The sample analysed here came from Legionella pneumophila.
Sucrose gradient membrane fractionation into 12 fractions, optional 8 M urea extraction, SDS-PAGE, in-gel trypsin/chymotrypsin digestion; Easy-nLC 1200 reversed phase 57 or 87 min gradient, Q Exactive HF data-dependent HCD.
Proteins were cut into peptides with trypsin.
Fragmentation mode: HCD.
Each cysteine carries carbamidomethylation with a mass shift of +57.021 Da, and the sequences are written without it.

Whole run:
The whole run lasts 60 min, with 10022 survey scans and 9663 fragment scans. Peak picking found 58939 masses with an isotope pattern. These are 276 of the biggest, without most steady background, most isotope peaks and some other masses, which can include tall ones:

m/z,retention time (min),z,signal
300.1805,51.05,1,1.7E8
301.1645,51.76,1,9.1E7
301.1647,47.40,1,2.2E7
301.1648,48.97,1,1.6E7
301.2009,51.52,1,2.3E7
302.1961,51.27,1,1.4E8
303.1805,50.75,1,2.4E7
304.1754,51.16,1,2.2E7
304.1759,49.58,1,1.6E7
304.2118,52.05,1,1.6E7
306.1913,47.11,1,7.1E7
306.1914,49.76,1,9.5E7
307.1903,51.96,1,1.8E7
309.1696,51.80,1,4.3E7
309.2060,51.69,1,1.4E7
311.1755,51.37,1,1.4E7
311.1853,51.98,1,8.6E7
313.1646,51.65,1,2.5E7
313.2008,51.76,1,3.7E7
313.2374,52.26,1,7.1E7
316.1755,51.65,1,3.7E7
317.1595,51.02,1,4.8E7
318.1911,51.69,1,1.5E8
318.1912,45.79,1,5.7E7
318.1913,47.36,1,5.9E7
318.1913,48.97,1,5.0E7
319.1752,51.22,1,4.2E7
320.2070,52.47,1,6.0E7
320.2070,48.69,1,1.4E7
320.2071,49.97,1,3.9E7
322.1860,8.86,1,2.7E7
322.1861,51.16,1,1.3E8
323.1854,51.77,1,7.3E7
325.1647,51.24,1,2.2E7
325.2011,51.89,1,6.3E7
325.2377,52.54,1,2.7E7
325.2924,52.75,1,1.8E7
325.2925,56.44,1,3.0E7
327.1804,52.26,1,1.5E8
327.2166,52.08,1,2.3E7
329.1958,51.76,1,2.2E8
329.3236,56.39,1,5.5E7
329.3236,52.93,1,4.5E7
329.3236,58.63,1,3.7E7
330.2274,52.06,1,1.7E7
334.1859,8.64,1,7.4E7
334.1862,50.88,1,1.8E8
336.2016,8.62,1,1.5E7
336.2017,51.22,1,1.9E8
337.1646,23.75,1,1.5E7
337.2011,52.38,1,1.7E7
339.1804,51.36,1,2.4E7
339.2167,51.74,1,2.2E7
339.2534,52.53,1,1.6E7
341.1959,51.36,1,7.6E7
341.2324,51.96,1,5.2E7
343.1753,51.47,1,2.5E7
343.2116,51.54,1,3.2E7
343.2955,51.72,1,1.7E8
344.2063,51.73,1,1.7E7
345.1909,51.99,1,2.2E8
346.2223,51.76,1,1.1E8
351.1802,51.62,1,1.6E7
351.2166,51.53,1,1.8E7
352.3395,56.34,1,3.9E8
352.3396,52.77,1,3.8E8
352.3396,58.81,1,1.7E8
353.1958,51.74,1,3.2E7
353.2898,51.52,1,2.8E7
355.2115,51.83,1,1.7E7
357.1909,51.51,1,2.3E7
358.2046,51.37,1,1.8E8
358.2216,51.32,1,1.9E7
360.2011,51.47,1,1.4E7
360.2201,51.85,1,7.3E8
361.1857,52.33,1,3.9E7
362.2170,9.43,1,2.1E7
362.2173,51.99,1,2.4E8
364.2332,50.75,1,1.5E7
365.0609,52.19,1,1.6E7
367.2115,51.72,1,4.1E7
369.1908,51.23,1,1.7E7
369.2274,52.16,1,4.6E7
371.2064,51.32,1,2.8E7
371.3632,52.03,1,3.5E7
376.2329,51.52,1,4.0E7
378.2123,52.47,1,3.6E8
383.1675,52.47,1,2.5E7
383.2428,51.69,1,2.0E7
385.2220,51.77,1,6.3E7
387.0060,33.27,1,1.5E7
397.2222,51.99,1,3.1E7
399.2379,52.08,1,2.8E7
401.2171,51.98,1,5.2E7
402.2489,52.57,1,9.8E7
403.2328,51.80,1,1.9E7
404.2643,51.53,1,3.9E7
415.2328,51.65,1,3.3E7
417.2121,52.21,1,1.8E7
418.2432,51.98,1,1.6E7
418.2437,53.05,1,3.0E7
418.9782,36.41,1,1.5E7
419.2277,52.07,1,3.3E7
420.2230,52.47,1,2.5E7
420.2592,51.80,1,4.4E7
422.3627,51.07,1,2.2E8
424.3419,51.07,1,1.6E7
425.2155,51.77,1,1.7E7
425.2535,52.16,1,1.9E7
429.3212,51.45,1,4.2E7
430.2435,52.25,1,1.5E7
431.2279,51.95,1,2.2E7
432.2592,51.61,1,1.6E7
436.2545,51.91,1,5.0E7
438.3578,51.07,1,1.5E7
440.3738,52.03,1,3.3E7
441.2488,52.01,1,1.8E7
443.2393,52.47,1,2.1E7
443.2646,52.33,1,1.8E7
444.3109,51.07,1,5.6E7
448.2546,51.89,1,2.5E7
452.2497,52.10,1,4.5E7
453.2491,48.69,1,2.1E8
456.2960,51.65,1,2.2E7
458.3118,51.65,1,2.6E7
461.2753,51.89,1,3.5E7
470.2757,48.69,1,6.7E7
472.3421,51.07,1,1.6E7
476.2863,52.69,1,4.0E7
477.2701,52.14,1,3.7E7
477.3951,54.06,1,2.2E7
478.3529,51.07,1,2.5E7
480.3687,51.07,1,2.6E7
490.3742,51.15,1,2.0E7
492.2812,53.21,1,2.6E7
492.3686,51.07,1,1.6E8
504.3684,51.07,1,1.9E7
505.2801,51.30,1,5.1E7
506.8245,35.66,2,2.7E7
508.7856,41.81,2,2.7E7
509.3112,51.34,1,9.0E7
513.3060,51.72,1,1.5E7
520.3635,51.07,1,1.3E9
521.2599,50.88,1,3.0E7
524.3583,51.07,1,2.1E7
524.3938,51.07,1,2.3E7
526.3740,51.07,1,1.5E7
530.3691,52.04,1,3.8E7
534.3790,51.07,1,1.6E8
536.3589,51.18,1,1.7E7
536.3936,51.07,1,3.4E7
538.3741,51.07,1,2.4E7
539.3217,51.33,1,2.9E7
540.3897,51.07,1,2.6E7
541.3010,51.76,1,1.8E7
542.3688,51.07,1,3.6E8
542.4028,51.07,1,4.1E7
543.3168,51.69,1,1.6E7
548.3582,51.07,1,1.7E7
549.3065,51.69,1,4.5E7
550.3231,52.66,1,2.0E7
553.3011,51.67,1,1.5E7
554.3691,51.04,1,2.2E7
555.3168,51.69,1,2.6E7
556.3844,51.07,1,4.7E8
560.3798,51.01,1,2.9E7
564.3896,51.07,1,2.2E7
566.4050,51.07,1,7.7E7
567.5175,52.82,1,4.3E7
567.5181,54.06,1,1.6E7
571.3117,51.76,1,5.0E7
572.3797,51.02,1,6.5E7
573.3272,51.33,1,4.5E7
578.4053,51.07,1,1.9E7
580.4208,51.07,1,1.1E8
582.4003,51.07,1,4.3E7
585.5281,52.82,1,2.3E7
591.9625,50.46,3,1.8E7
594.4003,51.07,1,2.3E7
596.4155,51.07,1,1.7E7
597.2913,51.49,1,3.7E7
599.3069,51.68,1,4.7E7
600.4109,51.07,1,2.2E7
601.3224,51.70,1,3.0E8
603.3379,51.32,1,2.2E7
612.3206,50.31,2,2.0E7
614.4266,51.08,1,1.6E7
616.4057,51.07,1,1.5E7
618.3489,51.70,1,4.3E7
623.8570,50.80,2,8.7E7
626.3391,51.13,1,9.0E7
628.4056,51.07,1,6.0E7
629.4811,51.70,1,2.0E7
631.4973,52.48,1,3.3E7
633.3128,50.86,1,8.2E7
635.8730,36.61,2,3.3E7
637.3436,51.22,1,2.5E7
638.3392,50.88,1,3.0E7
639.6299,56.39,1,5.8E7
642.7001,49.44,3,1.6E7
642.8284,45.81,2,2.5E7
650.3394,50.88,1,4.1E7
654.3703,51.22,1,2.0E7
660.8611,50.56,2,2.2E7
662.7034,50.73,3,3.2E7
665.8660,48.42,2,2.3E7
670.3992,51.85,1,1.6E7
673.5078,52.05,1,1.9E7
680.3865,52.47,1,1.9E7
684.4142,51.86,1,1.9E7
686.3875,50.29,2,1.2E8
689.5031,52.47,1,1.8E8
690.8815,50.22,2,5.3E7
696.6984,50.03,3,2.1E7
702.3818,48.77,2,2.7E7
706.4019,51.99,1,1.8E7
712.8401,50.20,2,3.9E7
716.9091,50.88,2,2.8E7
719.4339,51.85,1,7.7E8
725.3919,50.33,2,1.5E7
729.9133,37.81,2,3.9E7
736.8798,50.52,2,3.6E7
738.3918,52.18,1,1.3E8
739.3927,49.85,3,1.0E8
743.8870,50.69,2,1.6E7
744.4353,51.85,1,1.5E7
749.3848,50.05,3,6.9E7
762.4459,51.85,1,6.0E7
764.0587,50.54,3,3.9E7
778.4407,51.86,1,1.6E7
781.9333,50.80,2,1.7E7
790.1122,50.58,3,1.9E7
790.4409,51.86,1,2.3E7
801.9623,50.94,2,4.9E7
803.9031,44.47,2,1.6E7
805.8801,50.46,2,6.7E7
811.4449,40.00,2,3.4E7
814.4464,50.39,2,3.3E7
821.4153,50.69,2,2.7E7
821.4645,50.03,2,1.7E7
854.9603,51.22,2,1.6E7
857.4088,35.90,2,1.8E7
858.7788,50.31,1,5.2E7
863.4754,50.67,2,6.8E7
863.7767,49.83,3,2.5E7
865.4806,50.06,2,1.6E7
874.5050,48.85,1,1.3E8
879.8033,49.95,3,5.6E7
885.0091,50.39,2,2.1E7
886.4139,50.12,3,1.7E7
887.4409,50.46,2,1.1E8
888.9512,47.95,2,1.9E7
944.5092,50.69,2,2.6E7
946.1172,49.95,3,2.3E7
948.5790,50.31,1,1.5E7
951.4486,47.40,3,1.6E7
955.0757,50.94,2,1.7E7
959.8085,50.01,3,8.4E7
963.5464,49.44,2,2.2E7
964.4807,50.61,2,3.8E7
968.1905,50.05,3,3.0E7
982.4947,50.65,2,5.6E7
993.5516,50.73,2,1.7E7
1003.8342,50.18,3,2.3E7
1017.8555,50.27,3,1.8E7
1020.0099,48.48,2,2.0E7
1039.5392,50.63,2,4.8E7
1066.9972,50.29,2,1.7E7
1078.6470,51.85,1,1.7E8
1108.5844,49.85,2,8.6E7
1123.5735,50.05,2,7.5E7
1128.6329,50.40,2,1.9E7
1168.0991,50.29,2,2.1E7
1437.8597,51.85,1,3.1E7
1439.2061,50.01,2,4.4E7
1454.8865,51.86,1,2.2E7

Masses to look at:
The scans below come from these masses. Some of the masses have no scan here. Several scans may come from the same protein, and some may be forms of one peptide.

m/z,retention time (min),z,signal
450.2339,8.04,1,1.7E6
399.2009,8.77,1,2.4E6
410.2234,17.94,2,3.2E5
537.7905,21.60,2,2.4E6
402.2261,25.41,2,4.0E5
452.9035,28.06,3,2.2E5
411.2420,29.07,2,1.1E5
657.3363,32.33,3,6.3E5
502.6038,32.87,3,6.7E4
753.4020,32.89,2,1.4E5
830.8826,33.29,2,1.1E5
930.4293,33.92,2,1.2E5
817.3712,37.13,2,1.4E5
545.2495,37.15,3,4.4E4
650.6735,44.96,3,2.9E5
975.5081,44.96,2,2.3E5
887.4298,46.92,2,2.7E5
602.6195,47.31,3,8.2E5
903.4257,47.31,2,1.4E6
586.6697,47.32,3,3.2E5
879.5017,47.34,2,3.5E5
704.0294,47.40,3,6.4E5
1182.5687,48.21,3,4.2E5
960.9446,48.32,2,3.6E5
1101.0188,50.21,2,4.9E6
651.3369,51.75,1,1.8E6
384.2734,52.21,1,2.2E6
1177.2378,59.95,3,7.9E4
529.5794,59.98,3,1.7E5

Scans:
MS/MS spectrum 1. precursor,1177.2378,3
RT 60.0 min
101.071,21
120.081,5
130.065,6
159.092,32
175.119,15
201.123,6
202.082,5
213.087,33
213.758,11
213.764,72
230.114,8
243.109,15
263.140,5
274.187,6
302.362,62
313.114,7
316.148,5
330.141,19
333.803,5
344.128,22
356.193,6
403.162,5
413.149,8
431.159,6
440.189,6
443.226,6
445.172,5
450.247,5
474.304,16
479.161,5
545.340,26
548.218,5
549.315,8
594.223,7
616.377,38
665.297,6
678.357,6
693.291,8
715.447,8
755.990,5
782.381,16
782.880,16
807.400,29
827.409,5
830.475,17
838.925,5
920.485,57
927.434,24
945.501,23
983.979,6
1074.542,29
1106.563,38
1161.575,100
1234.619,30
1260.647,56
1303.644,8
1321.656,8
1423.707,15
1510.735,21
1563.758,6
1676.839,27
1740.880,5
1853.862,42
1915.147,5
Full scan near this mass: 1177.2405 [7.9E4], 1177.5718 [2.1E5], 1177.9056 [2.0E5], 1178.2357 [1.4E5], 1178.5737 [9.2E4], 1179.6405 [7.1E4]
Putative peptide: AAGIHVEELWQSNQLPDMSYVSEDDVAASLVR
Chance of being right: 99%
Protein: Succinate dehydrogenase flavoprotein subunit (sdhA, Q5ZY43)
Fragment matches: [(1161.58, "y(11)+"), (920.49, "b(9)+"), (1260.65, "y(12)+"), (1853.86, "y(17)+"), (1106.56, "b(10)+"), (616.38, "y(6)+"), (213.09, "internal-PD"), (159.09, "W immonium"), (1234.62, "b(11)+"), (1074.54, "y(10)+"), (807.40, "b(8)+"), (1676.84, "b(15)+"), (545.34, "y(5)+"), (927.43, "y(17)++"), (945.50, "y(9)+"), (344.13, "internal-PDM"), (101.07, "Q immonium"), (1510.74, "y(14)+"), (330.14, "internal-QSN"), (830.48, "y(8)+"), (782.88, "b(14)++ iso1"), (474.30, "y(4)+"), (782.38, "b(14)++"), (243.11, "internal-NQ"), (1423.71, "y(13)+"), (175.12, "y(1)+"), (549.32, "b(6)+"), (715.45, "y(7)+"), (693.29, "internal-PDMSYV"), (1321.66, "b(12)+"), (1303.64, "b(12)-H2O+"), (230.11, "internal-AAS"), (594.22, "internal-PDMSY"), (431.16, "internal-PDMS"), (443.23, "internal-SNQL"), (201.12, "internal-SL"), (983.98, "y(18)++"), (678.36, "b(7)+"), (356.19, "internal-NQL"), (1563.76, "b(14)+"), (274.19, "y(2)+"), (202.08, "internal-SN"), (316.15, "internal-VSE"), (450.25, "b(5)+"), (838.93, "b(15)++"), (263.14, "internal-YV")]

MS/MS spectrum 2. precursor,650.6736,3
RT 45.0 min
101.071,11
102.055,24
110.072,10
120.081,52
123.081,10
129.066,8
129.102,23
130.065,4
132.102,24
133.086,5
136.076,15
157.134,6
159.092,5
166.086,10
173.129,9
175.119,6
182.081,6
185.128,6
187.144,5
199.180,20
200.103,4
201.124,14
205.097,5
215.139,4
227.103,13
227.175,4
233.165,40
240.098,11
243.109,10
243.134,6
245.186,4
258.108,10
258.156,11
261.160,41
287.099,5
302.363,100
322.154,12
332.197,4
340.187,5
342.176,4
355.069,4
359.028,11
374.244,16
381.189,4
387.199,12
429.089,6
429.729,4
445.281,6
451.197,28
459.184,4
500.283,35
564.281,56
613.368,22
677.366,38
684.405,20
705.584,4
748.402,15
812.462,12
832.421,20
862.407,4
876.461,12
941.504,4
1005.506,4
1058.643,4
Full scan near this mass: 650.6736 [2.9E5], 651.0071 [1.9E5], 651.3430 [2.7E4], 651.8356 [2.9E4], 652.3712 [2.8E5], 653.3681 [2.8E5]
Putative peptide: FLIATNGDIEQAIIEM(ox)R
Chance of being right: 99%
Protein: Elongation factor Ts (tsf, Q5ZUS9)
Fragment matches: [(564.28, "y(4)+"), (120.08, "F immonium"), (261.16, "b(2)+"), (233.17, "a(2)+"), (677.37, "y(5)+"), (500.28, "y(4)-CH4SO+"), (451.20, "y(3)+"), (102.06, "E immonium"), (613.37, "y(5)-CH4SO+"), (832.42, "b(8)+"), (684.41, "y(6)-CH4SO+"), (374.24, "b(3)+"), (748.40, "y(6)+"), (322.15, "y(2)+"), (812.46, "y(7)-CH4SO+"), (387.20, "y(3)-CH4SO+"), (876.46, "y(7)+"), (101.07, "Q immonium"), (258.16, "y(2)-CH4SO+"), (175.12, "y(1)+"), (445.28, "b(4)+"), (287.10, "internal-NGD"), (429.73, "y(7)-H2O++"), (1005.51, "y(8)+"), (941.50, "y(8)-CH4SO+")]

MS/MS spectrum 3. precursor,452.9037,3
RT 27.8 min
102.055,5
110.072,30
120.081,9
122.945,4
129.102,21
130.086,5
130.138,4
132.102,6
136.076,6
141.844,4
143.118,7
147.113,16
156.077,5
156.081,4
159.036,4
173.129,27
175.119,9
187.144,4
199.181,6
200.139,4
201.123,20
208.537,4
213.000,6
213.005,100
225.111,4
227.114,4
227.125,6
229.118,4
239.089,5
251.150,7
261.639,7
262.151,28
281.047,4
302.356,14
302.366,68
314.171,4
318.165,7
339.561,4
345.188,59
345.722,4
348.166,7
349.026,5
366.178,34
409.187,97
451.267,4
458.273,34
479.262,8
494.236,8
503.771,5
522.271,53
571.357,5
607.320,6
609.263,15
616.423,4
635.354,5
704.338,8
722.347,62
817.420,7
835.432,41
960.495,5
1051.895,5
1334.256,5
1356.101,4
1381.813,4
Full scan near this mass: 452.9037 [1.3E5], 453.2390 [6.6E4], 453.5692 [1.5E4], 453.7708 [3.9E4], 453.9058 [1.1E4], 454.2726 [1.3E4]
Putative peptide: LDHLGADLIM(ox)SR
Chance of being right: 99%
Protein: Succinate dehydrogenase flavoprotein subunit (sdhA, Q5ZY43)
Fragment matches: [(409.19, "y(3)+"), (722.35, "b(7)+"), (345.19, "y(3)-CH4SO+"), (522.27, "y(4)+"), (835.43, "b(8)+"), (458.27, "y(4)-CH4SO+"), (366.18, "b(3)+"), (110.07, "H immonium"), (262.15, "y(2)+"), (201.12, "a(2)+"), (175.12, "y(1)+"), (704.34, "b(7)-H2O+"), (479.26, "b(4)+"), (817.42, "b(8)-H2O+"), (261.64, "y(4)++"), (251.15, "internal-HL"), (348.17, "b(3)-H2O+"), (607.32, "b(6)+"), (635.35, "y(5)+"), (571.36, "y(5)-CH4SO+"), (451.27, "a(4)+"), (229.12, "b(2)+")]

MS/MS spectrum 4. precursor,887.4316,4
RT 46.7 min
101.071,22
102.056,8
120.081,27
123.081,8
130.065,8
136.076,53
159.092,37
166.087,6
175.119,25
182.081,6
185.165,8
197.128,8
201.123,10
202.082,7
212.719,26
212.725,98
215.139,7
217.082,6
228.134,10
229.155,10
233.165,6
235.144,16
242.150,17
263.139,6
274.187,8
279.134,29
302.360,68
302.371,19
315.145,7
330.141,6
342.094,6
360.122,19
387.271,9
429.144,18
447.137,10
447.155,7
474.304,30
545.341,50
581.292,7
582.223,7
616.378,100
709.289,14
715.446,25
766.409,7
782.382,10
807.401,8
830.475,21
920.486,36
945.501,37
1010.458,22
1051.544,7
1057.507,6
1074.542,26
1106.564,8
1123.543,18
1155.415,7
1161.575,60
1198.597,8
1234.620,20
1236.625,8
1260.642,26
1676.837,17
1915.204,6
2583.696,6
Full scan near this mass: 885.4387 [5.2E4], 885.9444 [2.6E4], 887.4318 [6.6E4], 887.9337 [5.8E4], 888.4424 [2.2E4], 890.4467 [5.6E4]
Putative peptide: AAGIHVEELWQSNQLPDM(ox)SYVSEDDVAASLVR picked at isotope +1
Chance of being right: 99%
Protein: Succinate dehydrogenase flavoprotein subunit (sdhA, Q5ZY43)
Fragment matches: [(616.38, "y(6)+"), (1161.58, "y(11)+"), (136.08, "Y immonium"), (545.34, "y(5)+"), (945.50, "y(9)+"), (159.09, "W immonium"), (920.49, "b(9)+"), (474.30, "y(4)+"), (1074.54, "y(10)+"), (1260.64, "y(12)+"), (175.12, "y(1)+"), (715.45, "y(7)+"), (101.07, "Q immonium"), (830.48, "y(8)+"), (1234.62, "b(11)+"), (360.12, "internal-PDM(ox)"), (1676.84, "b(15)+"), (242.15, "internal-QL"), (235.14, "internal-YV-CO"), (709.29, "internal-PDM(ox)SYV"), (201.12, "internal-SL"), (447.14, "internal-SEDD"), (782.38, "b(14)++"), (387.27, "y(3)+"), (807.40, "b(8)+"), (1106.56, "b(10)+"), (102.06, "E immonium"), (274.19, "y(2)+"), (581.29, "y(11)++"), (315.15, "internal-WQ"), (447.16, "internal-PDM(ox)S"), (202.08, "internal-SN"), (263.14, "internal-YV"), (1057.51, "y(10)-NH3+"), (217.08, "internal-SE"), (330.14, "internal-QSN")]

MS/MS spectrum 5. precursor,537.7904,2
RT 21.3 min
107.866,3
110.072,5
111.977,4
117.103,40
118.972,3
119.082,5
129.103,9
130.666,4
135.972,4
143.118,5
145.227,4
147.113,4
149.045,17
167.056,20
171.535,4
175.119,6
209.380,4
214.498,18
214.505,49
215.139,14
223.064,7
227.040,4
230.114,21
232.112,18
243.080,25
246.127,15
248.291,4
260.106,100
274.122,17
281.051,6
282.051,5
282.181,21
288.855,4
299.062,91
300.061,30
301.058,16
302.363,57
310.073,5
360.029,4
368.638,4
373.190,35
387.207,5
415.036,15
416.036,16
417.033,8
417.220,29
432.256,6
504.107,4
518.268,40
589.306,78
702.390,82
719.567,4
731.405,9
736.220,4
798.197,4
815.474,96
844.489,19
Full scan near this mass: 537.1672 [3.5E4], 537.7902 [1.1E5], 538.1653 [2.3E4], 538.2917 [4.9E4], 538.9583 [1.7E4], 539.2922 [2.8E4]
Putative peptide: VCILATGGAGR
Chance of being right: 99%
Protein: Succinate dehydrogenase flavoprotein subunit (sdhA, Q5ZY43)
Fragment matches: [(260.11, "b(2)+"), (815.47, "y(9)+"), (702.39, "y(8)+"), (589.31, "y(7)+"), (518.27, "y(6)+"), (373.19, "b(3)+"), (417.22, "y(5)+"), (230.11, "internal-ATG"), (232.11, "a(2)+"), (274.12, "internal-CI"), (246.13, "internal-CI-CO"), (175.12, "y(1)+"), (387.21, "internal-CIL")]

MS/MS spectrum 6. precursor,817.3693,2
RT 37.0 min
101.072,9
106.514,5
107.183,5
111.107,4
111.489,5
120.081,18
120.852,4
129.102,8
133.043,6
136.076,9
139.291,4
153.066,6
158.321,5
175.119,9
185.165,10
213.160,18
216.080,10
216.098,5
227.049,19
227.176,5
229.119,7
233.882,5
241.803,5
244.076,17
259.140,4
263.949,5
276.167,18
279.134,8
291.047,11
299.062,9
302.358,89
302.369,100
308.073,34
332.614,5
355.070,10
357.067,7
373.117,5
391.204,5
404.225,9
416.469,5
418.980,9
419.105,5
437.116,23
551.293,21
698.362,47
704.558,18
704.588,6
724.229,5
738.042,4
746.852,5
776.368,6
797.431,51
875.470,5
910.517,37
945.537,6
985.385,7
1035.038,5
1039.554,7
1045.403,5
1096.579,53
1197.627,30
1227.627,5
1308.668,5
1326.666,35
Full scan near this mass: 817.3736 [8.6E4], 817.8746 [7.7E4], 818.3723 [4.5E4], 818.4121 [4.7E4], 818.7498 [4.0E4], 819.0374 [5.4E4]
Putative peptide: CM(ox)ETGEIVFFQTR
Chance of being right: 99%
Protein: Succinate dehydrogenase flavoprotein subunit (sdhA, Q5ZY43)
Fragment matches: [(1096.58, "y(9)+"), (797.43, "y(6)+"), (698.36, "y(5)+"), (910.52, "y(7)+"), (1326.67, "y(11)+"), (308.07, "b(2)+"), (1197.63, "y(10)+"), (437.12, "b(3)+"), (551.29, "y(4)+"), (213.16, "internal-IV"), (120.08, "F immonium"), (276.17, "y(2)+"), (244.08, "b(2)-CH4SO+"), (185.17, "internal-IV-CO"), (175.12, "y(1)+"), (101.07, "Q immonium"), (404.23, "y(3)+"), (1039.55, "y(8)+"), (133.04, "a(1)+"), (724.23, "b(6)+"), (419.11, "b(3)-H2O+"), (373.12, "b(3)-CH4SO+"), (1308.67, "y(11)-H2O+"), (259.14, "y(2)-NH3+")]

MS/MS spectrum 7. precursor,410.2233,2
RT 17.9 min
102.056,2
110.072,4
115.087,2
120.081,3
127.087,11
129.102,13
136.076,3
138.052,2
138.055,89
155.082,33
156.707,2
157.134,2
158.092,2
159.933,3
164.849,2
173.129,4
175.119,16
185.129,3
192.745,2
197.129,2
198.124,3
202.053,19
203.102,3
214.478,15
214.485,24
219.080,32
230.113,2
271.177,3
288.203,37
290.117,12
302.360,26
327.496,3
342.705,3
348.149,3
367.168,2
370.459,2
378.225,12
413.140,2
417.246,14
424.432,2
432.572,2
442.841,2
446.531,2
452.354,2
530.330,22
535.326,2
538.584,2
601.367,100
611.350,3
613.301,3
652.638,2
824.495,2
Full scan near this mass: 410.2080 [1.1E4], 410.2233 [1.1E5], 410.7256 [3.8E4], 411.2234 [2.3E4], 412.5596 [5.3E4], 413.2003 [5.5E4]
Putative peptide: AM(ox)ALEIR
Chance of being right: 99%
Protein: Succinate dehydrogenase flavoprotein subunit (sdhA, Q5ZY43)
Fragment matches: [(601.37, "y(5)+"), (288.20, "y(2)+"), (155.08, "b(2)-CH4SO+"), (219.08, "b(2)+"), (530.33, "y(4)+"), (175.12, "y(1)+"), (417.25, "y(3)+"), (290.12, "b(3)+"), (378.23, "parent-CH4SO++"), (185.13, "internal-AL"), (271.18, "y(2)-NH3+"), (157.13, "internal-AL-CO"), (102.06, "E immonium"), (158.09, "y(1)-NH3+")]

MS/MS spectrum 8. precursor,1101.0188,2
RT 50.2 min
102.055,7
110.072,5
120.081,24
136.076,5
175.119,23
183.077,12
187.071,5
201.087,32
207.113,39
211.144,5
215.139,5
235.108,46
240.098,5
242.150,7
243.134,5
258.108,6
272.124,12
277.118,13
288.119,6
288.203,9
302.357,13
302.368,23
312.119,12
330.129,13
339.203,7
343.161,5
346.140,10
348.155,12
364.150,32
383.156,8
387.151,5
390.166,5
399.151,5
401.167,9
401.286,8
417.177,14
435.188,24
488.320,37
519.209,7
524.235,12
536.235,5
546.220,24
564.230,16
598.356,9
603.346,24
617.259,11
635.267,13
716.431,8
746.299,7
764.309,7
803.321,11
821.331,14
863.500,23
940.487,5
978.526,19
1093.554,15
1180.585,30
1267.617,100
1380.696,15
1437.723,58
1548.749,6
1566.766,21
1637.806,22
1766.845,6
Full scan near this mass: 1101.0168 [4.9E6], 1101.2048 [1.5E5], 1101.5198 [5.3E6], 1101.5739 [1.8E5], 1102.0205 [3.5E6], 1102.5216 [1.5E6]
Putative peptide: SFEAEAEGISSDDFIDSLLR
Chance of being right: 99%
Protein: MoxR family ATPase (NCTC12000_03057, A0A129LE40)
Fragment matches: [(1267.62, "y(11)+"), (1437.72, "y(13)+"), (235.11, "b(2)+"), (207.11, "a(2)+"), (488.32, "y(4)+"), (364.15, "b(3)+"), (201.09, "internal-EA"), (1180.59, "y(10)+"), (120.08, "F immonium"), (435.19, "b(4)+"), (546.22, "b(5)-H2O+"), (603.35, "y(5)+"), (863.50, "y(7)+"), (175.12, "y(1)+"), (1637.81, "y(15)+"), (1566.77, "y(14)+"), (978.53, "y(8)+"), (564.23, "b(5)+"), (1093.55, "y(9)+"), (1380.70, "y(12)+"), (821.33, "b(8)+"), (417.18, "b(4)-H2O+"), (277.12, "internal-FE"), (635.27, "b(6)+"), (330.13, "internal-EAE"), (348.16, "internal-FEA"), (272.12, "internal-AEA"), (312.12, "internal-EAE-H2O"), (183.08, "internal-EA-H2O"), (617.26, "b(6)-H2O+"), (803.32, "b(8)-H2O+"), (346.14, "b(3)-H2O+"), (401.17, "internal-EAEA"), (288.20, "y(2)+"), (716.43, "y(6)+"), (401.29, "y(3)+"), (746.30, "b(7)-H2O+"), (764.31, "b(7)+"), (102.06, "E immonium"), (1548.75, "y(14)-H2O+"), (258.11, "internal-AEG"), (1766.85, "y(16)+"), (387.15, "internal-EAEG"), (536.24, "a(5)+"), (187.07, "internal-EG"), (240.10, "internal-AEG-H2O")]

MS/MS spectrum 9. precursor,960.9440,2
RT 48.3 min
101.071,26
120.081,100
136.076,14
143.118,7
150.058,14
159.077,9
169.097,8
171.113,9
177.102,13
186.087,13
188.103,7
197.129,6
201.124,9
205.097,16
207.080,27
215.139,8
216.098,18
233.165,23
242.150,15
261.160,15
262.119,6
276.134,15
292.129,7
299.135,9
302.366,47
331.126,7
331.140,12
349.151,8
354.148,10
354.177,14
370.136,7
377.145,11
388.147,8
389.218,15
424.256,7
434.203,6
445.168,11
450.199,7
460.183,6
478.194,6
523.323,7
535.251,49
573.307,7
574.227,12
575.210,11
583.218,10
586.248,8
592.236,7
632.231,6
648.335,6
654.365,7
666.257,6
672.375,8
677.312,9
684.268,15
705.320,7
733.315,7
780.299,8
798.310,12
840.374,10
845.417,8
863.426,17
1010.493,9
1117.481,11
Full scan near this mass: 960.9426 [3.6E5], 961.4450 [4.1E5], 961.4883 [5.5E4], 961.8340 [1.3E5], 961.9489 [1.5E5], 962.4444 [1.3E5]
Putative peptide: IFQSTTNAFINTGDGFGM
Chance of being right: 99%
Protein: Succinate dehydrogenase flavoprotein subunit (sdhA, Q5ZY43)
Fragment matches: [(120.08, "F immonium"), (207.08, "y(2)+"), (101.07, "Q immonium"), (233.17, "a(2)+"), (863.43, "b(8)+"), (389.22, "b(3)+"), (261.16, "b(2)+"), (684.27, "y(7)+"), (150.06, "y(1)+"), (798.31, "y(8)+"), (377.15, "internal-GDGF"), (354.15, "y(3)+"), (583.22, "y(6)+"), (1010.49, "b(9)+"), (845.42, "b(8)-H2O+"), (388.15, "internal-NTGD"), (780.30, "y(8)-H2O+"), (331.13, "internal-TGDG"), (262.12, "internal-GFG"), (666.26, "y(7)-H2O+"), (434.20, "internal-TNAF")]

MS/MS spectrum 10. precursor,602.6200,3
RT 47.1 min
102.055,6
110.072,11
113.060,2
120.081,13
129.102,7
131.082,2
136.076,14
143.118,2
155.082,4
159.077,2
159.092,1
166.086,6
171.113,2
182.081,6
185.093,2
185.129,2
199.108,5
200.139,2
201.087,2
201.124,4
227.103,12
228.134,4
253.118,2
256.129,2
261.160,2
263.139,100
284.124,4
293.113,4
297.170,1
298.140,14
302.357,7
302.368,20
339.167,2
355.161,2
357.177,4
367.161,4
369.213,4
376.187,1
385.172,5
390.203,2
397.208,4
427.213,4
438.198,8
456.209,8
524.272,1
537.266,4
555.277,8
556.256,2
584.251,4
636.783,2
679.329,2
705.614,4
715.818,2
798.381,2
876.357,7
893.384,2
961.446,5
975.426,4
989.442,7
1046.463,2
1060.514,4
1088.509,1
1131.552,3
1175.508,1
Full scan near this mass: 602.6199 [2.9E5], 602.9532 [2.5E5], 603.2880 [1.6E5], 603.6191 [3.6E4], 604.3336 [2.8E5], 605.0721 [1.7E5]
Putative peptide: TGPEAVYELEHM(ox)GLPF
Chance of being right: 98%
Protein: Succinate dehydrogenase flavoprotein subunit (sdhA, Q5ZY43)
Fragment matches: [(263.14, "y(2)+"), (298.14, "internal-PEA"), (136.08, "Y immonium"), (120.08, "F immonium"), (227.10, "internal-PE"), (110.07, "H immonium"), (438.20, "b(5)-H2O+"), (456.21, "b(5)+"), (555.28, "b(6)+"), (166.09, "y(1)+"), (102.06, "E immonium"), (199.11, "internal-PE-CO"), (385.17, "b(4)+"), (367.16, "b(4)-H2O+"), (284.12, "internal-GPE"), (293.11, "internal-YE"), (537.27, "b(6)-H2O+"), (397.21, "internal-PEAV"), (155.08, "internal-GP"), (357.18, "a(4)+"), (228.13, "a(3)+"), (131.08, "a(2)+"), (256.13, "b(3)+"), (355.16, "internal-GPEA"), (171.11, "internal-AV"), (159.08, "b(2)+"), (715.82, "b(13)++"), (143.12, "internal-AV-CO"), (201.09, "internal-EA"), (1088.51, "y(9)+")]

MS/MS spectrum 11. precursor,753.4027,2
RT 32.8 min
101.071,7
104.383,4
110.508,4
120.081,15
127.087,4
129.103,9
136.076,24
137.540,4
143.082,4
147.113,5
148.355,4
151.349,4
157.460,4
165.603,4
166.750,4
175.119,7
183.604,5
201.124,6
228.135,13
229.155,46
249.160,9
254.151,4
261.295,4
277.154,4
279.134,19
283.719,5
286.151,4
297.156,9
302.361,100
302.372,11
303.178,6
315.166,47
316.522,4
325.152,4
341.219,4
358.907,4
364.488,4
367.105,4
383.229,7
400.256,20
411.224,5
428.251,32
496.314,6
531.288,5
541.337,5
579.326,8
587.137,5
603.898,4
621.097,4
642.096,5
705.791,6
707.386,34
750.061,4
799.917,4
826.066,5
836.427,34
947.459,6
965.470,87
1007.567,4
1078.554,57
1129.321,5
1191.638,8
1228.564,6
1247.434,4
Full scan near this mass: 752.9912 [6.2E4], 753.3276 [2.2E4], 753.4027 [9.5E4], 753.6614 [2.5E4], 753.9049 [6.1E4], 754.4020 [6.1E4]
Putative peptide: LSNLIEEGAYIQR
Chance of being right: 99%
Protein: DNA gyrase subunit B (gyrB, A0A378K0N5)
Fragment matches: [(965.47, "y(8)+"), (1078.55, "y(9)+"), (315.17, "b(3)+"), (707.39, "y(6)+"), (836.43, "y(7)+"), (428.25, "b(4)+"), (136.08, "Y immonium"), (400.26, "a(4)+"), (228.14, "internal-NL"), (297.16, "b(3)-H2O+"), (249.16, "internal-YI-CO"), (579.33, "y(4)+"), (1191.64, "y(10)+"), (101.07, "Q immonium"), (175.12, "y(1)+"), (303.18, "y(2)+"), (201.12, "b(2)+"), (947.46, "y(8)-H2O+"), (541.34, "b(5)+"), (411.22, "b(4)-NH3+"), (277.15, "internal-YI"), (286.15, "y(2)-NH3+"), (341.22, "internal-NLI")]

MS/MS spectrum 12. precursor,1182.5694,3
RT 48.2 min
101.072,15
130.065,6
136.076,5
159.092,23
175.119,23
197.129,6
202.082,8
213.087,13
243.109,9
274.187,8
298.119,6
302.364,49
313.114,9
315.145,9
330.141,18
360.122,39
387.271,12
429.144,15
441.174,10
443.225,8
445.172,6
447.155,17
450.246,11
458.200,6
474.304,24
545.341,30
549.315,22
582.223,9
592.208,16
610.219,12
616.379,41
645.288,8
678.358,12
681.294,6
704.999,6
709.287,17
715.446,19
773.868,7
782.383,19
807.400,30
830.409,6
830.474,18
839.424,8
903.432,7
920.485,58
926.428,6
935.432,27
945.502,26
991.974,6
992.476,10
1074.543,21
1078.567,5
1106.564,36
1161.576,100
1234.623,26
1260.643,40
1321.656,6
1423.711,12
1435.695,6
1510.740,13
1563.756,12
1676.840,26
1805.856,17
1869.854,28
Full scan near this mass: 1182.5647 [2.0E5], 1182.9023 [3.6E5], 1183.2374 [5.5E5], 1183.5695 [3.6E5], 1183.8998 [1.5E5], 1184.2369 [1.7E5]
Compared with scan 1, this peptide measures about 15.99 Da heavier. Recurring here: that scan's y(7)+, y(8)+, y(9)+, y(10)+, y(11)+, y(12)+, y(13)+ and y(14)+. Moved by the same mass, divided by the ion's charge: scan 1's y(17)+ to 1869.85, y(17)++ to 935.43, y(18)++ to 991.97.
Putative peptide: AAGIHVEELWQSNQLPDM(ox)SYVSEDDVAASLVR
Chance of being right: 99%
Protein: Succinate dehydrogenase flavoprotein subunit (sdhA, Q5ZY43)
Fragment matches: [(1161.58, "y(11)+"), (920.49, "b(9)+"), (616.38, "y(6)+"), (1260.64, "y(12)+"), (360.12, "internal-PDM(ox)"), (1106.56, "b(10)+"), (807.40, "b(8)+"), (545.34, "y(5)+"), (1869.85, "y(17)+"), (935.43, "y(17)++"), (945.50, "y(9)+"), (1234.62, "b(11)+"), (1676.84, "b(15)+"), (474.30, "y(4)+"), (159.09, "W immonium"), (175.12, "y(1)+"), (549.32, "b(6)+"), (1074.54, "y(10)+"), (715.45, "y(7)+"), (782.38, "b(14)++"), (330.14, "internal-QSN"), (830.47, "y(8)+"), (447.16, "internal-PDM(ox)S"), (1805.86, "y(17)-CH4SO+"), (709.29, "internal-PDM(ox)SYV"), (101.07, "Q immonium"), (1510.74, "y(14)+"), (213.09, "internal-PD"), (610.22, "internal-PDM(ox)SY"), (387.27, "y(3)+"), (1563.76, "b(14)+"), (1423.71, "y(13)+"), (678.36, "b(7)+"), (450.25, "b(5)+"), (992.48, "y(18)++ iso1"), (243.11, "internal-NQ"), (315.15, "internal-WQ"), (274.19, "y(2)+"), (202.08, "internal-SN"), (443.23, "internal-SNQL"), (773.87, "b(14)-NH3++"), (903.43, "y(17)-CH4SO++"), (458.20, "internal-QSNQ"), (830.41, "b(15)-NH3++"), (1321.66, "b(12)+"), (991.97, "y(18)++"), (1435.70, "b(13)+"), (926.43, "y(17)-H2O++"), (1078.57, "a(10)+"), (136.08, "Y immonium")]

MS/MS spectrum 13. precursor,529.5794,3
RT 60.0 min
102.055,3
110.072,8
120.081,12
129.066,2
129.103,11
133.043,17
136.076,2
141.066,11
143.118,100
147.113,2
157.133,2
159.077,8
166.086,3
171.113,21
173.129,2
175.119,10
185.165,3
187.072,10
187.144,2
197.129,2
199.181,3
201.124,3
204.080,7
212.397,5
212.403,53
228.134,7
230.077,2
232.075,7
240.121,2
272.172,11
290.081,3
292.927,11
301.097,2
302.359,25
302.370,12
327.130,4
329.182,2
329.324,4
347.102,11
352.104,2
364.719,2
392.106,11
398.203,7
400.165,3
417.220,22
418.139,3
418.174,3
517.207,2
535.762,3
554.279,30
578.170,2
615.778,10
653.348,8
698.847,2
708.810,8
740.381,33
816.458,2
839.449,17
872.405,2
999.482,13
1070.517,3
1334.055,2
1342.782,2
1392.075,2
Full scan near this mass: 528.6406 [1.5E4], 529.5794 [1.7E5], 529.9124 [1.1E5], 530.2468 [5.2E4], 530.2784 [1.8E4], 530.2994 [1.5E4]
Putative peptide: AVGECACVSVHGANR
Chance of being right: 99%
Protein: Succinate dehydrogenase flavoprotein subunit (sdhA, Q5ZY43)
Fragment matches: [(143.12, "a(2)+"), (740.38, "y(7)+"), (554.28, "y(5)+"), (417.22, "y(4)+"), (171.11, "b(2)+"), (133.04, "C(cam) immonium"), (839.45, "y(8)+"), (999.48, "y(9)+"), (392.11, "internal-CAC"), (347.10, "internal-GEC"), (175.12, "y(1)+"), (615.78, "y(11)++"), (187.07, "internal-GE"), (110.07, "H immonium"), (708.81, "y(13)++"), (653.35, "y(6)+"), (159.08, "internal-GE-CO"), (232.08, "internal-CA"), (204.08, "internal-CA-CO"), (228.13, "b(3)+"), (1070.52, "y(10)+"), (290.08, "internal-EC"), (535.76, "y(10)++"), (102.06, "E immonium"), (418.14, "internal-GECA"), (418.17, "internal-ACVS"), (517.21, "b(5)+"), (129.07, "internal-GA")]

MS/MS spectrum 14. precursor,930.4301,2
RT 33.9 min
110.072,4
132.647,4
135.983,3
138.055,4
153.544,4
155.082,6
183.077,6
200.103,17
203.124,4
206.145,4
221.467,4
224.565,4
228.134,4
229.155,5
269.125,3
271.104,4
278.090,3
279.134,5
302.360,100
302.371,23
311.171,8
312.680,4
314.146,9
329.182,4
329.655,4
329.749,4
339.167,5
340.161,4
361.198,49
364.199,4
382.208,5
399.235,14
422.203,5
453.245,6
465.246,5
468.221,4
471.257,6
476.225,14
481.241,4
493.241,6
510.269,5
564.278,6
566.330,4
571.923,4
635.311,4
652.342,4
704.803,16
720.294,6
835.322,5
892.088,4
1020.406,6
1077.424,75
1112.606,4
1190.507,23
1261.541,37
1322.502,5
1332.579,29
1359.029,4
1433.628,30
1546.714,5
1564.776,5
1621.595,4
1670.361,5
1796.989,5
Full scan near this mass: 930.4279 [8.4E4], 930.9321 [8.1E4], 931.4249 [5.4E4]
Putative peptide: AQGGITAALGNADEDDWR
Chance of being right: 99%
Protein: Succinate dehydrogenase flavoprotein subunit (sdhA, Q5ZY43)
Fragment matches: [(1077.42, "y(9)+"), (361.20, "y(2)+"), (1261.54, "y(11)+"), (1433.63, "y(13)+"), (1332.58, "y(12)+"), (1190.51, "y(10)+"), (200.10, "b(2)+"), (476.23, "y(3)+"), (314.15, "b(4)+"), (183.08, "b(2)-NH3+"), (1020.41, "y(8)+"), (720.29, "y(5)+"), (835.32, "y(6)+"), (510.27, "b(6)-H2O+"), (1546.71, "y(14)+"), (228.13, "internal-GGI"), (329.18, "internal-GGIT"), (652.34, "b(8)-H2O+")]

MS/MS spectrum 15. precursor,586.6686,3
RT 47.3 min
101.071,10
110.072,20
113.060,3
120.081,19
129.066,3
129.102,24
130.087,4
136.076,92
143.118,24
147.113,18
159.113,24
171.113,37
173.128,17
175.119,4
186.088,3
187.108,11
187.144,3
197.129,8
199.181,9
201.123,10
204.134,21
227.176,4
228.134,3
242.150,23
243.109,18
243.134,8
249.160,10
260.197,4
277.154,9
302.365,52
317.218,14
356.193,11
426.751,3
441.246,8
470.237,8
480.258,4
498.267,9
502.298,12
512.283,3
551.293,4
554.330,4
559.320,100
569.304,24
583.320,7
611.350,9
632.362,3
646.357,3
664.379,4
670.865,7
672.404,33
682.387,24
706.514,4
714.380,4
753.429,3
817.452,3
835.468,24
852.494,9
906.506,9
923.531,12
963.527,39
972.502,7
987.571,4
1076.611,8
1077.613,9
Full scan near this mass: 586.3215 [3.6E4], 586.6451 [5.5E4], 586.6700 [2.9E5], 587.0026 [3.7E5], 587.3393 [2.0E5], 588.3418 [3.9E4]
Putative peptide: VAAAGAGALLGAYLGGQIGK
Chance of being right: 99%
Protein: Glycine zipper 2TM domain-containing protein (C3928_04420, A0A2S6F1K9)
Fragment matches: [(559.32, "y(6)+"), (136.08, "Y immonium"), (963.53, "y(10)+"), (171.11, "b(2)+"), (672.40, "y(7)+"), (682.39, "b(9)+"), (569.30, "b(8)+"), (129.10, "y(1)-H2O+"), (143.12, "a(2)+"), (159.11, "y(3)++"), (835.47, "y(8)+"), (242.15, "b(3)+"), (204.13, "y(2)+"), (147.11, "y(1)+"), (243.11, "internal-GGQ"), (317.22, "y(3)+"), (502.30, "y(5)+"), (923.53, "b(12)+"), (187.11, "y(2)-NH3+"), (356.19, "internal-LGGQ"), (101.07, "Q immonium"), (249.16, "internal-YL-CO"), (498.27, "b(7)+"), (199.18, "internal-LL-CO"), (1077.61, "y(11)+ iso1"), (277.15, "internal-YL"), (852.49, "b(11)+"), (906.51, "y(9)+"), (441.25, "b(6)+"), (1076.61, "y(11)+"), (551.29, "b(8)-H2O+"), (130.09, "y(1)-NH3+"), (664.38, "b(9)-H2O+"), (480.26, "b(7)-H2O+"), (227.18, "internal-LL"), (186.09, "internal-GQ"), (228.13, "internal-LGG"), (129.07, "internal-AG")]

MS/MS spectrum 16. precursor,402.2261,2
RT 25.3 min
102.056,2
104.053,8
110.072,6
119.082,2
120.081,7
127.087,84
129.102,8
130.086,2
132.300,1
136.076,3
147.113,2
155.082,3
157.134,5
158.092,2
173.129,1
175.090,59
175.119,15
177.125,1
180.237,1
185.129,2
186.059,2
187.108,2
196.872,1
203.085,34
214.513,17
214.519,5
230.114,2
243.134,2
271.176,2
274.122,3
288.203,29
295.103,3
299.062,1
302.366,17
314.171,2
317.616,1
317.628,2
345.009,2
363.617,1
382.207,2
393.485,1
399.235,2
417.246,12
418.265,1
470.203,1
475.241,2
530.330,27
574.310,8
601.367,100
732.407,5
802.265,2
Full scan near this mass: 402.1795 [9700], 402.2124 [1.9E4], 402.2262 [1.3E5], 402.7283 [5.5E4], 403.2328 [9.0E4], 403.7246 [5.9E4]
Compared with scan 7, the neutral mass is about 15.99 Da lighter. Recurring here: scan 7's y(1)+, y(2)+, y(3)+, y(4)+ and y(5)+. Shifted by that mass: that scan's b(2)+ to 203.09, b(3)+ to 274.12.
Putative peptide: AMALEIR
Chance of being right: 99%
Protein: Succinate dehydrogenase flavoprotein subunit (sdhA, Q5ZY43)
Fragment matches: [(601.37, "y(5)+"), (175.09, "a(2)+"), (203.09, "b(2)+"), (288.20, "y(2)+"), (530.33, "y(4)+"), (175.12, "y(1)+"), (417.25, "y(3)+"), (104.05, "M immonium"), (732.41, "y(6)+"), (157.13, "internal-AL-CO"), (274.12, "b(3)+"), (271.18, "y(2)-NH3+"), (102.06, "E immonium"), (185.13, "internal-AL"), (314.17, "internal-ALE"), (399.24, "y(3)-H2O+"), (158.09, "y(1)-NH3+"), (243.13, "internal-LE")]

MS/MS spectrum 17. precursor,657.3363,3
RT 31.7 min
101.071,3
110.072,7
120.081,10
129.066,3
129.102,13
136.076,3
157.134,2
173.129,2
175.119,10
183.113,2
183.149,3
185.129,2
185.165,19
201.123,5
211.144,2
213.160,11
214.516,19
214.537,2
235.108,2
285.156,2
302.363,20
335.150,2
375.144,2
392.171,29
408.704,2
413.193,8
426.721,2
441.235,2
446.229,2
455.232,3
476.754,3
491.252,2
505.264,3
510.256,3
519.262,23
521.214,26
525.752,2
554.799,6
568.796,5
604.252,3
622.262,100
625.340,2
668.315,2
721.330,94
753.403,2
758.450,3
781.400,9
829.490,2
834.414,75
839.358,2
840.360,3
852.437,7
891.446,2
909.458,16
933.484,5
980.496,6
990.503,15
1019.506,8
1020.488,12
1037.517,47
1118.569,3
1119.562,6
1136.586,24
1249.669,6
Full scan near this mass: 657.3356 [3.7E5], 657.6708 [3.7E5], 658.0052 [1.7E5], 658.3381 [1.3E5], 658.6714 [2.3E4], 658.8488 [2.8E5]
Putative peptide: QFHPTGIAGAGVLVTEGCR
Chance of being right: 99%
Protein: Succinate dehydrogenase flavoprotein subunit (sdhA, Q5ZY43)
Fragment matches: [(622.26, "y(5)+"), (721.33, "y(6)+"), (834.41, "y(7)+"), (1037.52, "b(11)+"), (392.17, "y(3)+"), (521.21, "y(4)+"), (1136.59, "b(12)+"), (519.26, "b(11)++"), (185.17, "internal-VL-CO"), (909.46, "b(9)+"), (990.50, "y(9)+"), (1020.49, "b(11)-NH3+"), (213.16, "internal-VL"), (175.12, "y(1)+"), (120.08, "F immonium"), (781.40, "b(7)+"), (1019.51, "b(11)-H2O+"), (413.19, "b(3)+"), (110.07, "H immonium"), (852.44, "b(8)+"), (1249.67, "b(13)+"), (980.50, "b(10)+"), (1119.56, "b(12)-NH3+"), (568.80, "b(12)++"), (201.12, "internal-VT"), (933.48, "y(8)+"), (455.23, "b(9)++"), (1118.57, "y(11)+"), (510.26, "b(11)-H2O++"), (129.07, "internal-AG"), (604.25, "y(5)-H2O+"), (101.07, "a(1)+"), (426.72, "b(8)++"), (375.14, "y(3)-NH3+"), (335.15, "y(2)+"), (285.16, "internal-GAGV"), (157.13, "internal-IA-CO"), (446.23, "b(9)-H2O++"), (183.11, "internal-VT-H2O"), (625.34, "b(13)++"), (408.70, "y(7)-H2O++"), (891.45, "b(9)-H2O+"), (668.32, "b(6)+"), (185.13, "internal-IA"), (173.13, "internal-VT-CO"), (753.40, "a(7)+")]

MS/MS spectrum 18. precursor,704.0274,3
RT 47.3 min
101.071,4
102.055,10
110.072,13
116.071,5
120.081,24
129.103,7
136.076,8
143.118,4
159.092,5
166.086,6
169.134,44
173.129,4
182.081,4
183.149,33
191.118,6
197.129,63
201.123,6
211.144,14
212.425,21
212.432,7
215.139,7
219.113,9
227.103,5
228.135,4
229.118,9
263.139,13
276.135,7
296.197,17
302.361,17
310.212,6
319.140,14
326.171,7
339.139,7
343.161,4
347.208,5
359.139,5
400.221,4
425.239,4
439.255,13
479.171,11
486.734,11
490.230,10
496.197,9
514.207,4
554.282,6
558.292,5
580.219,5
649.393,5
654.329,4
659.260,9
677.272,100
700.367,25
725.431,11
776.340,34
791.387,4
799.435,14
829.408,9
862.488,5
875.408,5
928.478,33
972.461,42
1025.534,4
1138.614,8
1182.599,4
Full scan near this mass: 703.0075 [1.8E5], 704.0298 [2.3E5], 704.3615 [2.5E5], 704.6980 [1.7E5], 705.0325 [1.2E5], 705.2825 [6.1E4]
Putative peptide: FAGVDPIVEPIPVVPTCHY
Chance of being right: 99%
Protein: Succinate dehydrogenase flavoprotein subunit (sdhA, Q5ZY43)
Fragment matches: [(677.27, "y(5)+"), (197.13, "internal-PV"), (169.13, "internal-PV-CO"), (972.46, "y(8)+"), (776.34, "y(6)+"), (928.48, "b(9)+"), (183.15, "internal-PI-CO"), (700.37, "b(7)+"), (120.08, "F immonium"), (296.20, "internal-PVV"), (799.44, "b(8)+"), (211.14, "internal-PI"), (319.14, "y(2)+"), (439.26, "internal-PIVE"), (110.07, "H immonium"), (479.17, "y(3)+"), (486.73, "y(8)++"), (102.06, "E immonium"), (490.23, "b(5)+"), (229.12, "internal-VE"), (219.11, "b(2)+"), (659.26, "y(5)-H2O+"), (496.20, "internal-PTCH"), (1138.61, "b(11)+"), (136.08, "Y immonium"), (276.14, "b(3)+"), (339.14, "y(5)++"), (326.17, "internal-DPI"), (310.21, "internal-PIV"), (201.12, "internal-VE-CO"), (191.12, "a(2)+"), (875.41, "y(7)+"), (580.22, "y(4)+"), (359.14, "internal-PTC"), (227.10, "internal-EP"), (649.39, "internal-PIVEPI"), (1182.60, "y(10)+"), (343.16, "internal-AGVD"), (182.08, "y(1)+"), (425.24, "internal-VDPI"), (228.14, "internal-AGV"), (1025.53, "b(10)+"), (654.33, "internal-PVVPTC")]

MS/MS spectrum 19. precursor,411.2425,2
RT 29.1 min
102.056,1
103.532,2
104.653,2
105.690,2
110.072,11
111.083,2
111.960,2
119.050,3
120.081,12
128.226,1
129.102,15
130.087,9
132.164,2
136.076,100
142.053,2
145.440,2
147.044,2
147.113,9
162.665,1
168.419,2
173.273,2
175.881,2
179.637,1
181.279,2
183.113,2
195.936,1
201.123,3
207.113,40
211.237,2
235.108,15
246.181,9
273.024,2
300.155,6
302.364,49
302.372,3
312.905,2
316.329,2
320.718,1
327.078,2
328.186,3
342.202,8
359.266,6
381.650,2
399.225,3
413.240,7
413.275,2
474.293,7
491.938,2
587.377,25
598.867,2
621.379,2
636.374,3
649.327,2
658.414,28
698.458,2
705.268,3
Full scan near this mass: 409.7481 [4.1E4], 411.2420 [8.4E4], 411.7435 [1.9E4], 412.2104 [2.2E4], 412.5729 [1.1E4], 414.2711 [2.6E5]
Putative peptide: YALDLVK
Chance of being right: 99%
Protein: Succinate dehydrogenase flavoprotein subunit (sdhA, Q5ZY43)
Fragment matches: [(136.08, "Y immonium"), (207.11, "a(2)+"), (658.41, "y(6)+"), (587.38, "y(5)+"), (129.10, "y(1)-H2O+"), (235.11, "b(2)+"), (246.18, "y(2)+"), (130.09, "y(1)-NH3+"), (147.11, "y(1)+"), (342.20, "internal-LDL"), (413.24, "internal-ALDL"), (474.29, "y(4)+"), (300.16, "internal-ALD"), (359.27, "y(3)+"), (328.19, "internal-DLV")]

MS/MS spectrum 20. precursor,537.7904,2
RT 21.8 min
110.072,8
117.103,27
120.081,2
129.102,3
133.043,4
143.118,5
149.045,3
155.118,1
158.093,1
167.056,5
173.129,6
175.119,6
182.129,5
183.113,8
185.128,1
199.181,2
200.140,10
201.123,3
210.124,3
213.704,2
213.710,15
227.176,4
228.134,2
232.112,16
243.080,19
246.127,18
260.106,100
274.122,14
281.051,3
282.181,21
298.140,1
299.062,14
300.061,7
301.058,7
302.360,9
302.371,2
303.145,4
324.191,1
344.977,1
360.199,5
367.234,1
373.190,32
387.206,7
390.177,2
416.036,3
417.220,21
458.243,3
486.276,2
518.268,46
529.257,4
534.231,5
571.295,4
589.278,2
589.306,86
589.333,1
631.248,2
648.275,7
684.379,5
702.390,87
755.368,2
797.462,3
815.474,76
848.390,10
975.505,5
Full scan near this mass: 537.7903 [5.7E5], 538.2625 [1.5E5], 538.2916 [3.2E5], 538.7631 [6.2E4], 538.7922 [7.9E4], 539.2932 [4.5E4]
Same precursor as scan 5. The peaks in common include that scan's b(2)+, b(3)+, y(1)+, y(5)+, y(6)+, y(7)+, y(8)+ and y(9)+.
Putative peptide: VCILATGGAGR
Chance of being right: 99%
Protein: Succinate dehydrogenase flavoprotein subunit (sdhA, Q5ZY43)
Fragment matches: [(260.11, "b(2)+"), (702.39, "y(8)+"), (589.31, "y(7)+"), (815.47, "y(9)+"), (518.27, "y(6)+"), (373.19, "b(3)+"), (417.22, "y(5)+"), (246.13, "internal-CI-CO"), (232.11, "a(2)+"), (274.12, "internal-CI"), (387.21, "internal-CIL"), (175.12, "y(1)+"), (975.51, "y(10)+"), (684.38, "y(8)-H2O+"), (360.20, "y(4)+"), (571.30, "y(7)-H2O+"), (133.04, "C(cam) immonium"), (227.18, "internal-IL"), (797.46, "y(9)-H2O+"), (458.24, "internal-CILA"), (199.18, "internal-IL-CO"), (486.28, "b(4)+"), (158.09, "y(1)-NH3+"), (185.13, "internal-LA")]

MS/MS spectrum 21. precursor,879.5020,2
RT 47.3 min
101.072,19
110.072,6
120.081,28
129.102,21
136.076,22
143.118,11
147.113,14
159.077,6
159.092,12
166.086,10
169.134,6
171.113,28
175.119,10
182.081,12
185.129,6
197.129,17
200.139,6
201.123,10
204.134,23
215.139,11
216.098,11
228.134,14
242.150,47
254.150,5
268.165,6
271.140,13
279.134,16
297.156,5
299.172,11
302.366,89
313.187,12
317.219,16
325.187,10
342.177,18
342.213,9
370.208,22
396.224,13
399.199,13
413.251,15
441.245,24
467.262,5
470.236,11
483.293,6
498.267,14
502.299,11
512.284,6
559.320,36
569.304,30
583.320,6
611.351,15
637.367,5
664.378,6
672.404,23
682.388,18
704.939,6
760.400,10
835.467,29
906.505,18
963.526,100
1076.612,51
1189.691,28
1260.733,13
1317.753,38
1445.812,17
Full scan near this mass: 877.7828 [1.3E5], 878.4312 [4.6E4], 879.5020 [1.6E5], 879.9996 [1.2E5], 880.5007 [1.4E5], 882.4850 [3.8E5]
The same neutral mass as scan 15, at another charge and at about the same time. The peaks in common include that scan's y(3)+, y(5)+, y(6)+, y(7)+, y(8)+, y(9)+, y(10)+ and y(11)+.
Putative peptide: VAAAGAGALLGAYLGGQIGK
Chance of being right: 99%
Protein: Glycine zipper 2TM domain-containing protein (C3928_04420, A0A2S6F1K9)
Fragment matches: [(963.53, "y(10)+"), (1076.61, "y(11)+"), (242.15, "b(3)+"), (1317.75, "y(14)+"), (559.32, "y(6)+"), (569.30, "b(8)+"), (835.47, "y(8)+"), (171.11, "b(2)+"), (1189.69, "y(12)+"), (441.25, "b(6)+"), (672.40, "y(7)+"), (204.13, "y(2)+"), (370.21, "b(5)+"), (136.08, "Y immonium"), (129.10, "y(1)-H2O+"), (101.07, "Q immonium"), (906.51, "y(9)+"), (682.39, "b(9)+"), (1445.81, "y(16)+"), (317.22, "y(3)+"), (413.25, "a(6)+"), (498.27, "b(7)+"), (228.13, "internal-LGG"), (147.11, "y(1)+"), (1260.73, "y(13)+"), (271.14, "internal-AAAG"), (313.19, "b(4)+"), (502.30, "y(5)+"), (299.17, "internal-GQI"), (143.12, "a(2)+"), (342.21, "a(5)+"), (664.38, "b(9)-H2O+"), (185.13, "internal-AL")]

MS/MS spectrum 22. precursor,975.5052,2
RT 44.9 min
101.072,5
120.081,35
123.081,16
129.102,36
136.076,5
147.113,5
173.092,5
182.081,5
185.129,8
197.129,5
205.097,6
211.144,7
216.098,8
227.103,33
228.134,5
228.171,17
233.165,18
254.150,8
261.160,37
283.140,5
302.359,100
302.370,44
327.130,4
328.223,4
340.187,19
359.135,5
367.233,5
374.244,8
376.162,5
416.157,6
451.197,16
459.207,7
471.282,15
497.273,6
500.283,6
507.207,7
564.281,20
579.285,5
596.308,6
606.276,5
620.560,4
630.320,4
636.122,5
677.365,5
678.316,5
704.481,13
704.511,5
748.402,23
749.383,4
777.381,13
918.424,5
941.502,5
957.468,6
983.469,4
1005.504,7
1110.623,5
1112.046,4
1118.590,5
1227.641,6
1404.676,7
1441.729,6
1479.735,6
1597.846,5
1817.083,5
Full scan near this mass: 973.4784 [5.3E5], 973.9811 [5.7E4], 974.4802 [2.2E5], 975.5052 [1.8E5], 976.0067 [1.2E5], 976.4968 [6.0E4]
The same neutral mass as scan 2, in a different charge state and at about the same time. Shared peaks include scan 2's b(2)+, b(3)+, y(3)+, y(4)+, y(5)+, y(6)+ and y(8)+.
Putative peptide: FLIATNGDIEQAIIEM(ox)R
Chance of being right: 99%
Protein: Elongation factor Ts (tsf, Q5ZUS9)
Fragment matches: [(261.16, "b(2)+"), (120.08, "F immonium"), (748.40, "y(6)+"), (564.28, "y(4)+"), (233.17, "a(2)+"), (451.20, "y(3)+"), (374.24, "b(3)+"), (1404.68, "y(12)+"), (1005.50, "y(8)+"), (500.28, "y(4)-CH4SO+"), (1441.73, "y(13)-CH4SO+"), (677.37, "y(5)+"), (1118.59, "y(9)+"), (941.50, "y(8)-CH4SO+"), (101.07, "Q immonium")]

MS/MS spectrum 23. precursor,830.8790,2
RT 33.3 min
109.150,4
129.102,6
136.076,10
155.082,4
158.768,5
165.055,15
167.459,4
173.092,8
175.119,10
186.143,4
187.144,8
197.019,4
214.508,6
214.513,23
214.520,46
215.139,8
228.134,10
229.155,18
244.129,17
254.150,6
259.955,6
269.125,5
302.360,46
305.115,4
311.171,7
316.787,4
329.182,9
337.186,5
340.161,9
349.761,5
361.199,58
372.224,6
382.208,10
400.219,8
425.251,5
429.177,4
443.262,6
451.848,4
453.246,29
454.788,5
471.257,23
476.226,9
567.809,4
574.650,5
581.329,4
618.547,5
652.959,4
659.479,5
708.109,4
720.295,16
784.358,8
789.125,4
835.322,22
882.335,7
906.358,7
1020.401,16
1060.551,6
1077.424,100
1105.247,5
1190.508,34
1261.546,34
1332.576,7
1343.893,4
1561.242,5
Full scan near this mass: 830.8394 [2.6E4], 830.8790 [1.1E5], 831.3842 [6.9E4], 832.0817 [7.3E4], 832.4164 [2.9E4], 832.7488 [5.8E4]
Against scan 14, this peptide measures about 199.10 Da lighter. Recurring here: scan 14's y(3)+, y(5)+, y(6)+, y(8)+, y(9)+, y(10)+, y(11)+ and y(12)+.
Putative peptide: GGITAALGNADEDDWR
Chance of being right: 99%
Protein: Succinate dehydrogenase flavoprotein subunit (sdhA, Q5ZY43)
Fragment matches: [(1077.42, "y(9)+"), (361.20, "y(2)+"), (1190.51, "y(10)+"), (1261.55, "y(11)+"), (453.25, "b(6)-H2O+"), (471.26, "b(6)+"), (835.32, "y(6)+"), (244.13, "internal-TAA"), (1020.40, "y(8)+"), (720.30, "y(5)+"), (175.12, "y(1)+"), (228.13, "b(3)+"), (382.21, "b(5)-H2O+"), (329.18, "b(4)+"), (476.23, "y(3)+"), (187.14, "internal-IT-CO"), (173.09, "internal-TA"), (400.22, "b(5)+"), (215.14, "internal-IT"), (906.36, "y(7)+"), (1332.58, "y(12)+"), (311.17, "b(4)-H2O+"), (443.26, "a(6)+"), (372.22, "a(5)+"), (155.08, "internal-TA-H2O")]

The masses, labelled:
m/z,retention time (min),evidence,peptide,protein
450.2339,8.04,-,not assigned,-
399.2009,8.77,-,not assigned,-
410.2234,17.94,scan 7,AM(ox)ALEIR,sdhA
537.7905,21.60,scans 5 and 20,VCILATGGAGR,sdhA
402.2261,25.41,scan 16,AMALEIR,sdhA
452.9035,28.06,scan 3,LDHLGADLIM(ox)SR,sdhA
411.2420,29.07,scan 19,YALDLVK,sdhA
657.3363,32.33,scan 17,QFHPTGIAGAGVLVTEGCR,sdhA
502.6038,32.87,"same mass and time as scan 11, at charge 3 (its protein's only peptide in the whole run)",LSNLIEEGAYIQR,gyrB (rests on one peptide)
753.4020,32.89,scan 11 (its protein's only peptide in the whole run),LSNLIEEGAYIQR,gyrB (rests on one peptide)
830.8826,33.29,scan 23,GGITAALGNADEDDWR,sdhA
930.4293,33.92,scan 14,AQGGITAALGNADEDDWR,sdhA
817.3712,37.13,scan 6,CM(ox)ETGEIVFFQTR,sdhA
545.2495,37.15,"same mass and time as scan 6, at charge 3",CM(ox)ETGEIVFFQTR,sdhA
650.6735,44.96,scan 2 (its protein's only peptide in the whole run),FLIATNGDIEQAIIEM(ox)R,tsf (rests on one peptide)
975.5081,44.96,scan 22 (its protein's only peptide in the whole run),FLIATNGDIEQAIIEM(ox)R,tsf (rests on one peptide)
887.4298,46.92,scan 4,AAGIHVEELWQSNQLPDM(ox)SYVSEDDVAASLVR picked at isotope +1,sdhA
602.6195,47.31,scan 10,TGPEAVYELEHM(ox)GLPF,sdhA
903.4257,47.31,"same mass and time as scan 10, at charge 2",TGPEAVYELEHM(ox)GLPF,sdhA
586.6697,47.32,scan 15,VAAAGAGALLGAYLGGQIGK,Glycine zipper 2TM domain-containing protein (A0A2S6F1K9)
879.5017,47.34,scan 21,VAAAGAGALLGAYLGGQIGK,Glycine zipper 2TM domain-containing protein (A0A2S6F1K9)
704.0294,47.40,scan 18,FAGVDPIVEPIPVVPTCHY,sdhA
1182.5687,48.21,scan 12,AAGIHVEELWQSNQLPDM(ox)SYVSEDDVAASLVR,sdhA
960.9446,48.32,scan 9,IFQSTTNAFINTGDGFGM,sdhA
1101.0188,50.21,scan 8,SFEAEAEGISSDDFIDSLLR,MoxR family ATPase (A0A129LE40)
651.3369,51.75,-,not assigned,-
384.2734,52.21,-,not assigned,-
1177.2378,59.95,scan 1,AAGIHVEELWQSNQLPDMSYVSEDDVAASLVR,sdhA
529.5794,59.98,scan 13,AVGECACVSVHGANR,sdhA

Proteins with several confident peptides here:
- Scans 1, 3, 4, 5, 6, 7, 9, 10, 12, 13, 14, 16, 17, 18, 19, 20 and 23: 13 peptides of Succinate dehydrogenase flavoprotein subunit (sdhA, Q5ZY43). These scans cover residues 49-66, 91-106, 165-171, 184-225, 240-258, 292-298, 315-326, 337-355, 384-398 and 413-444 of its 589 residues.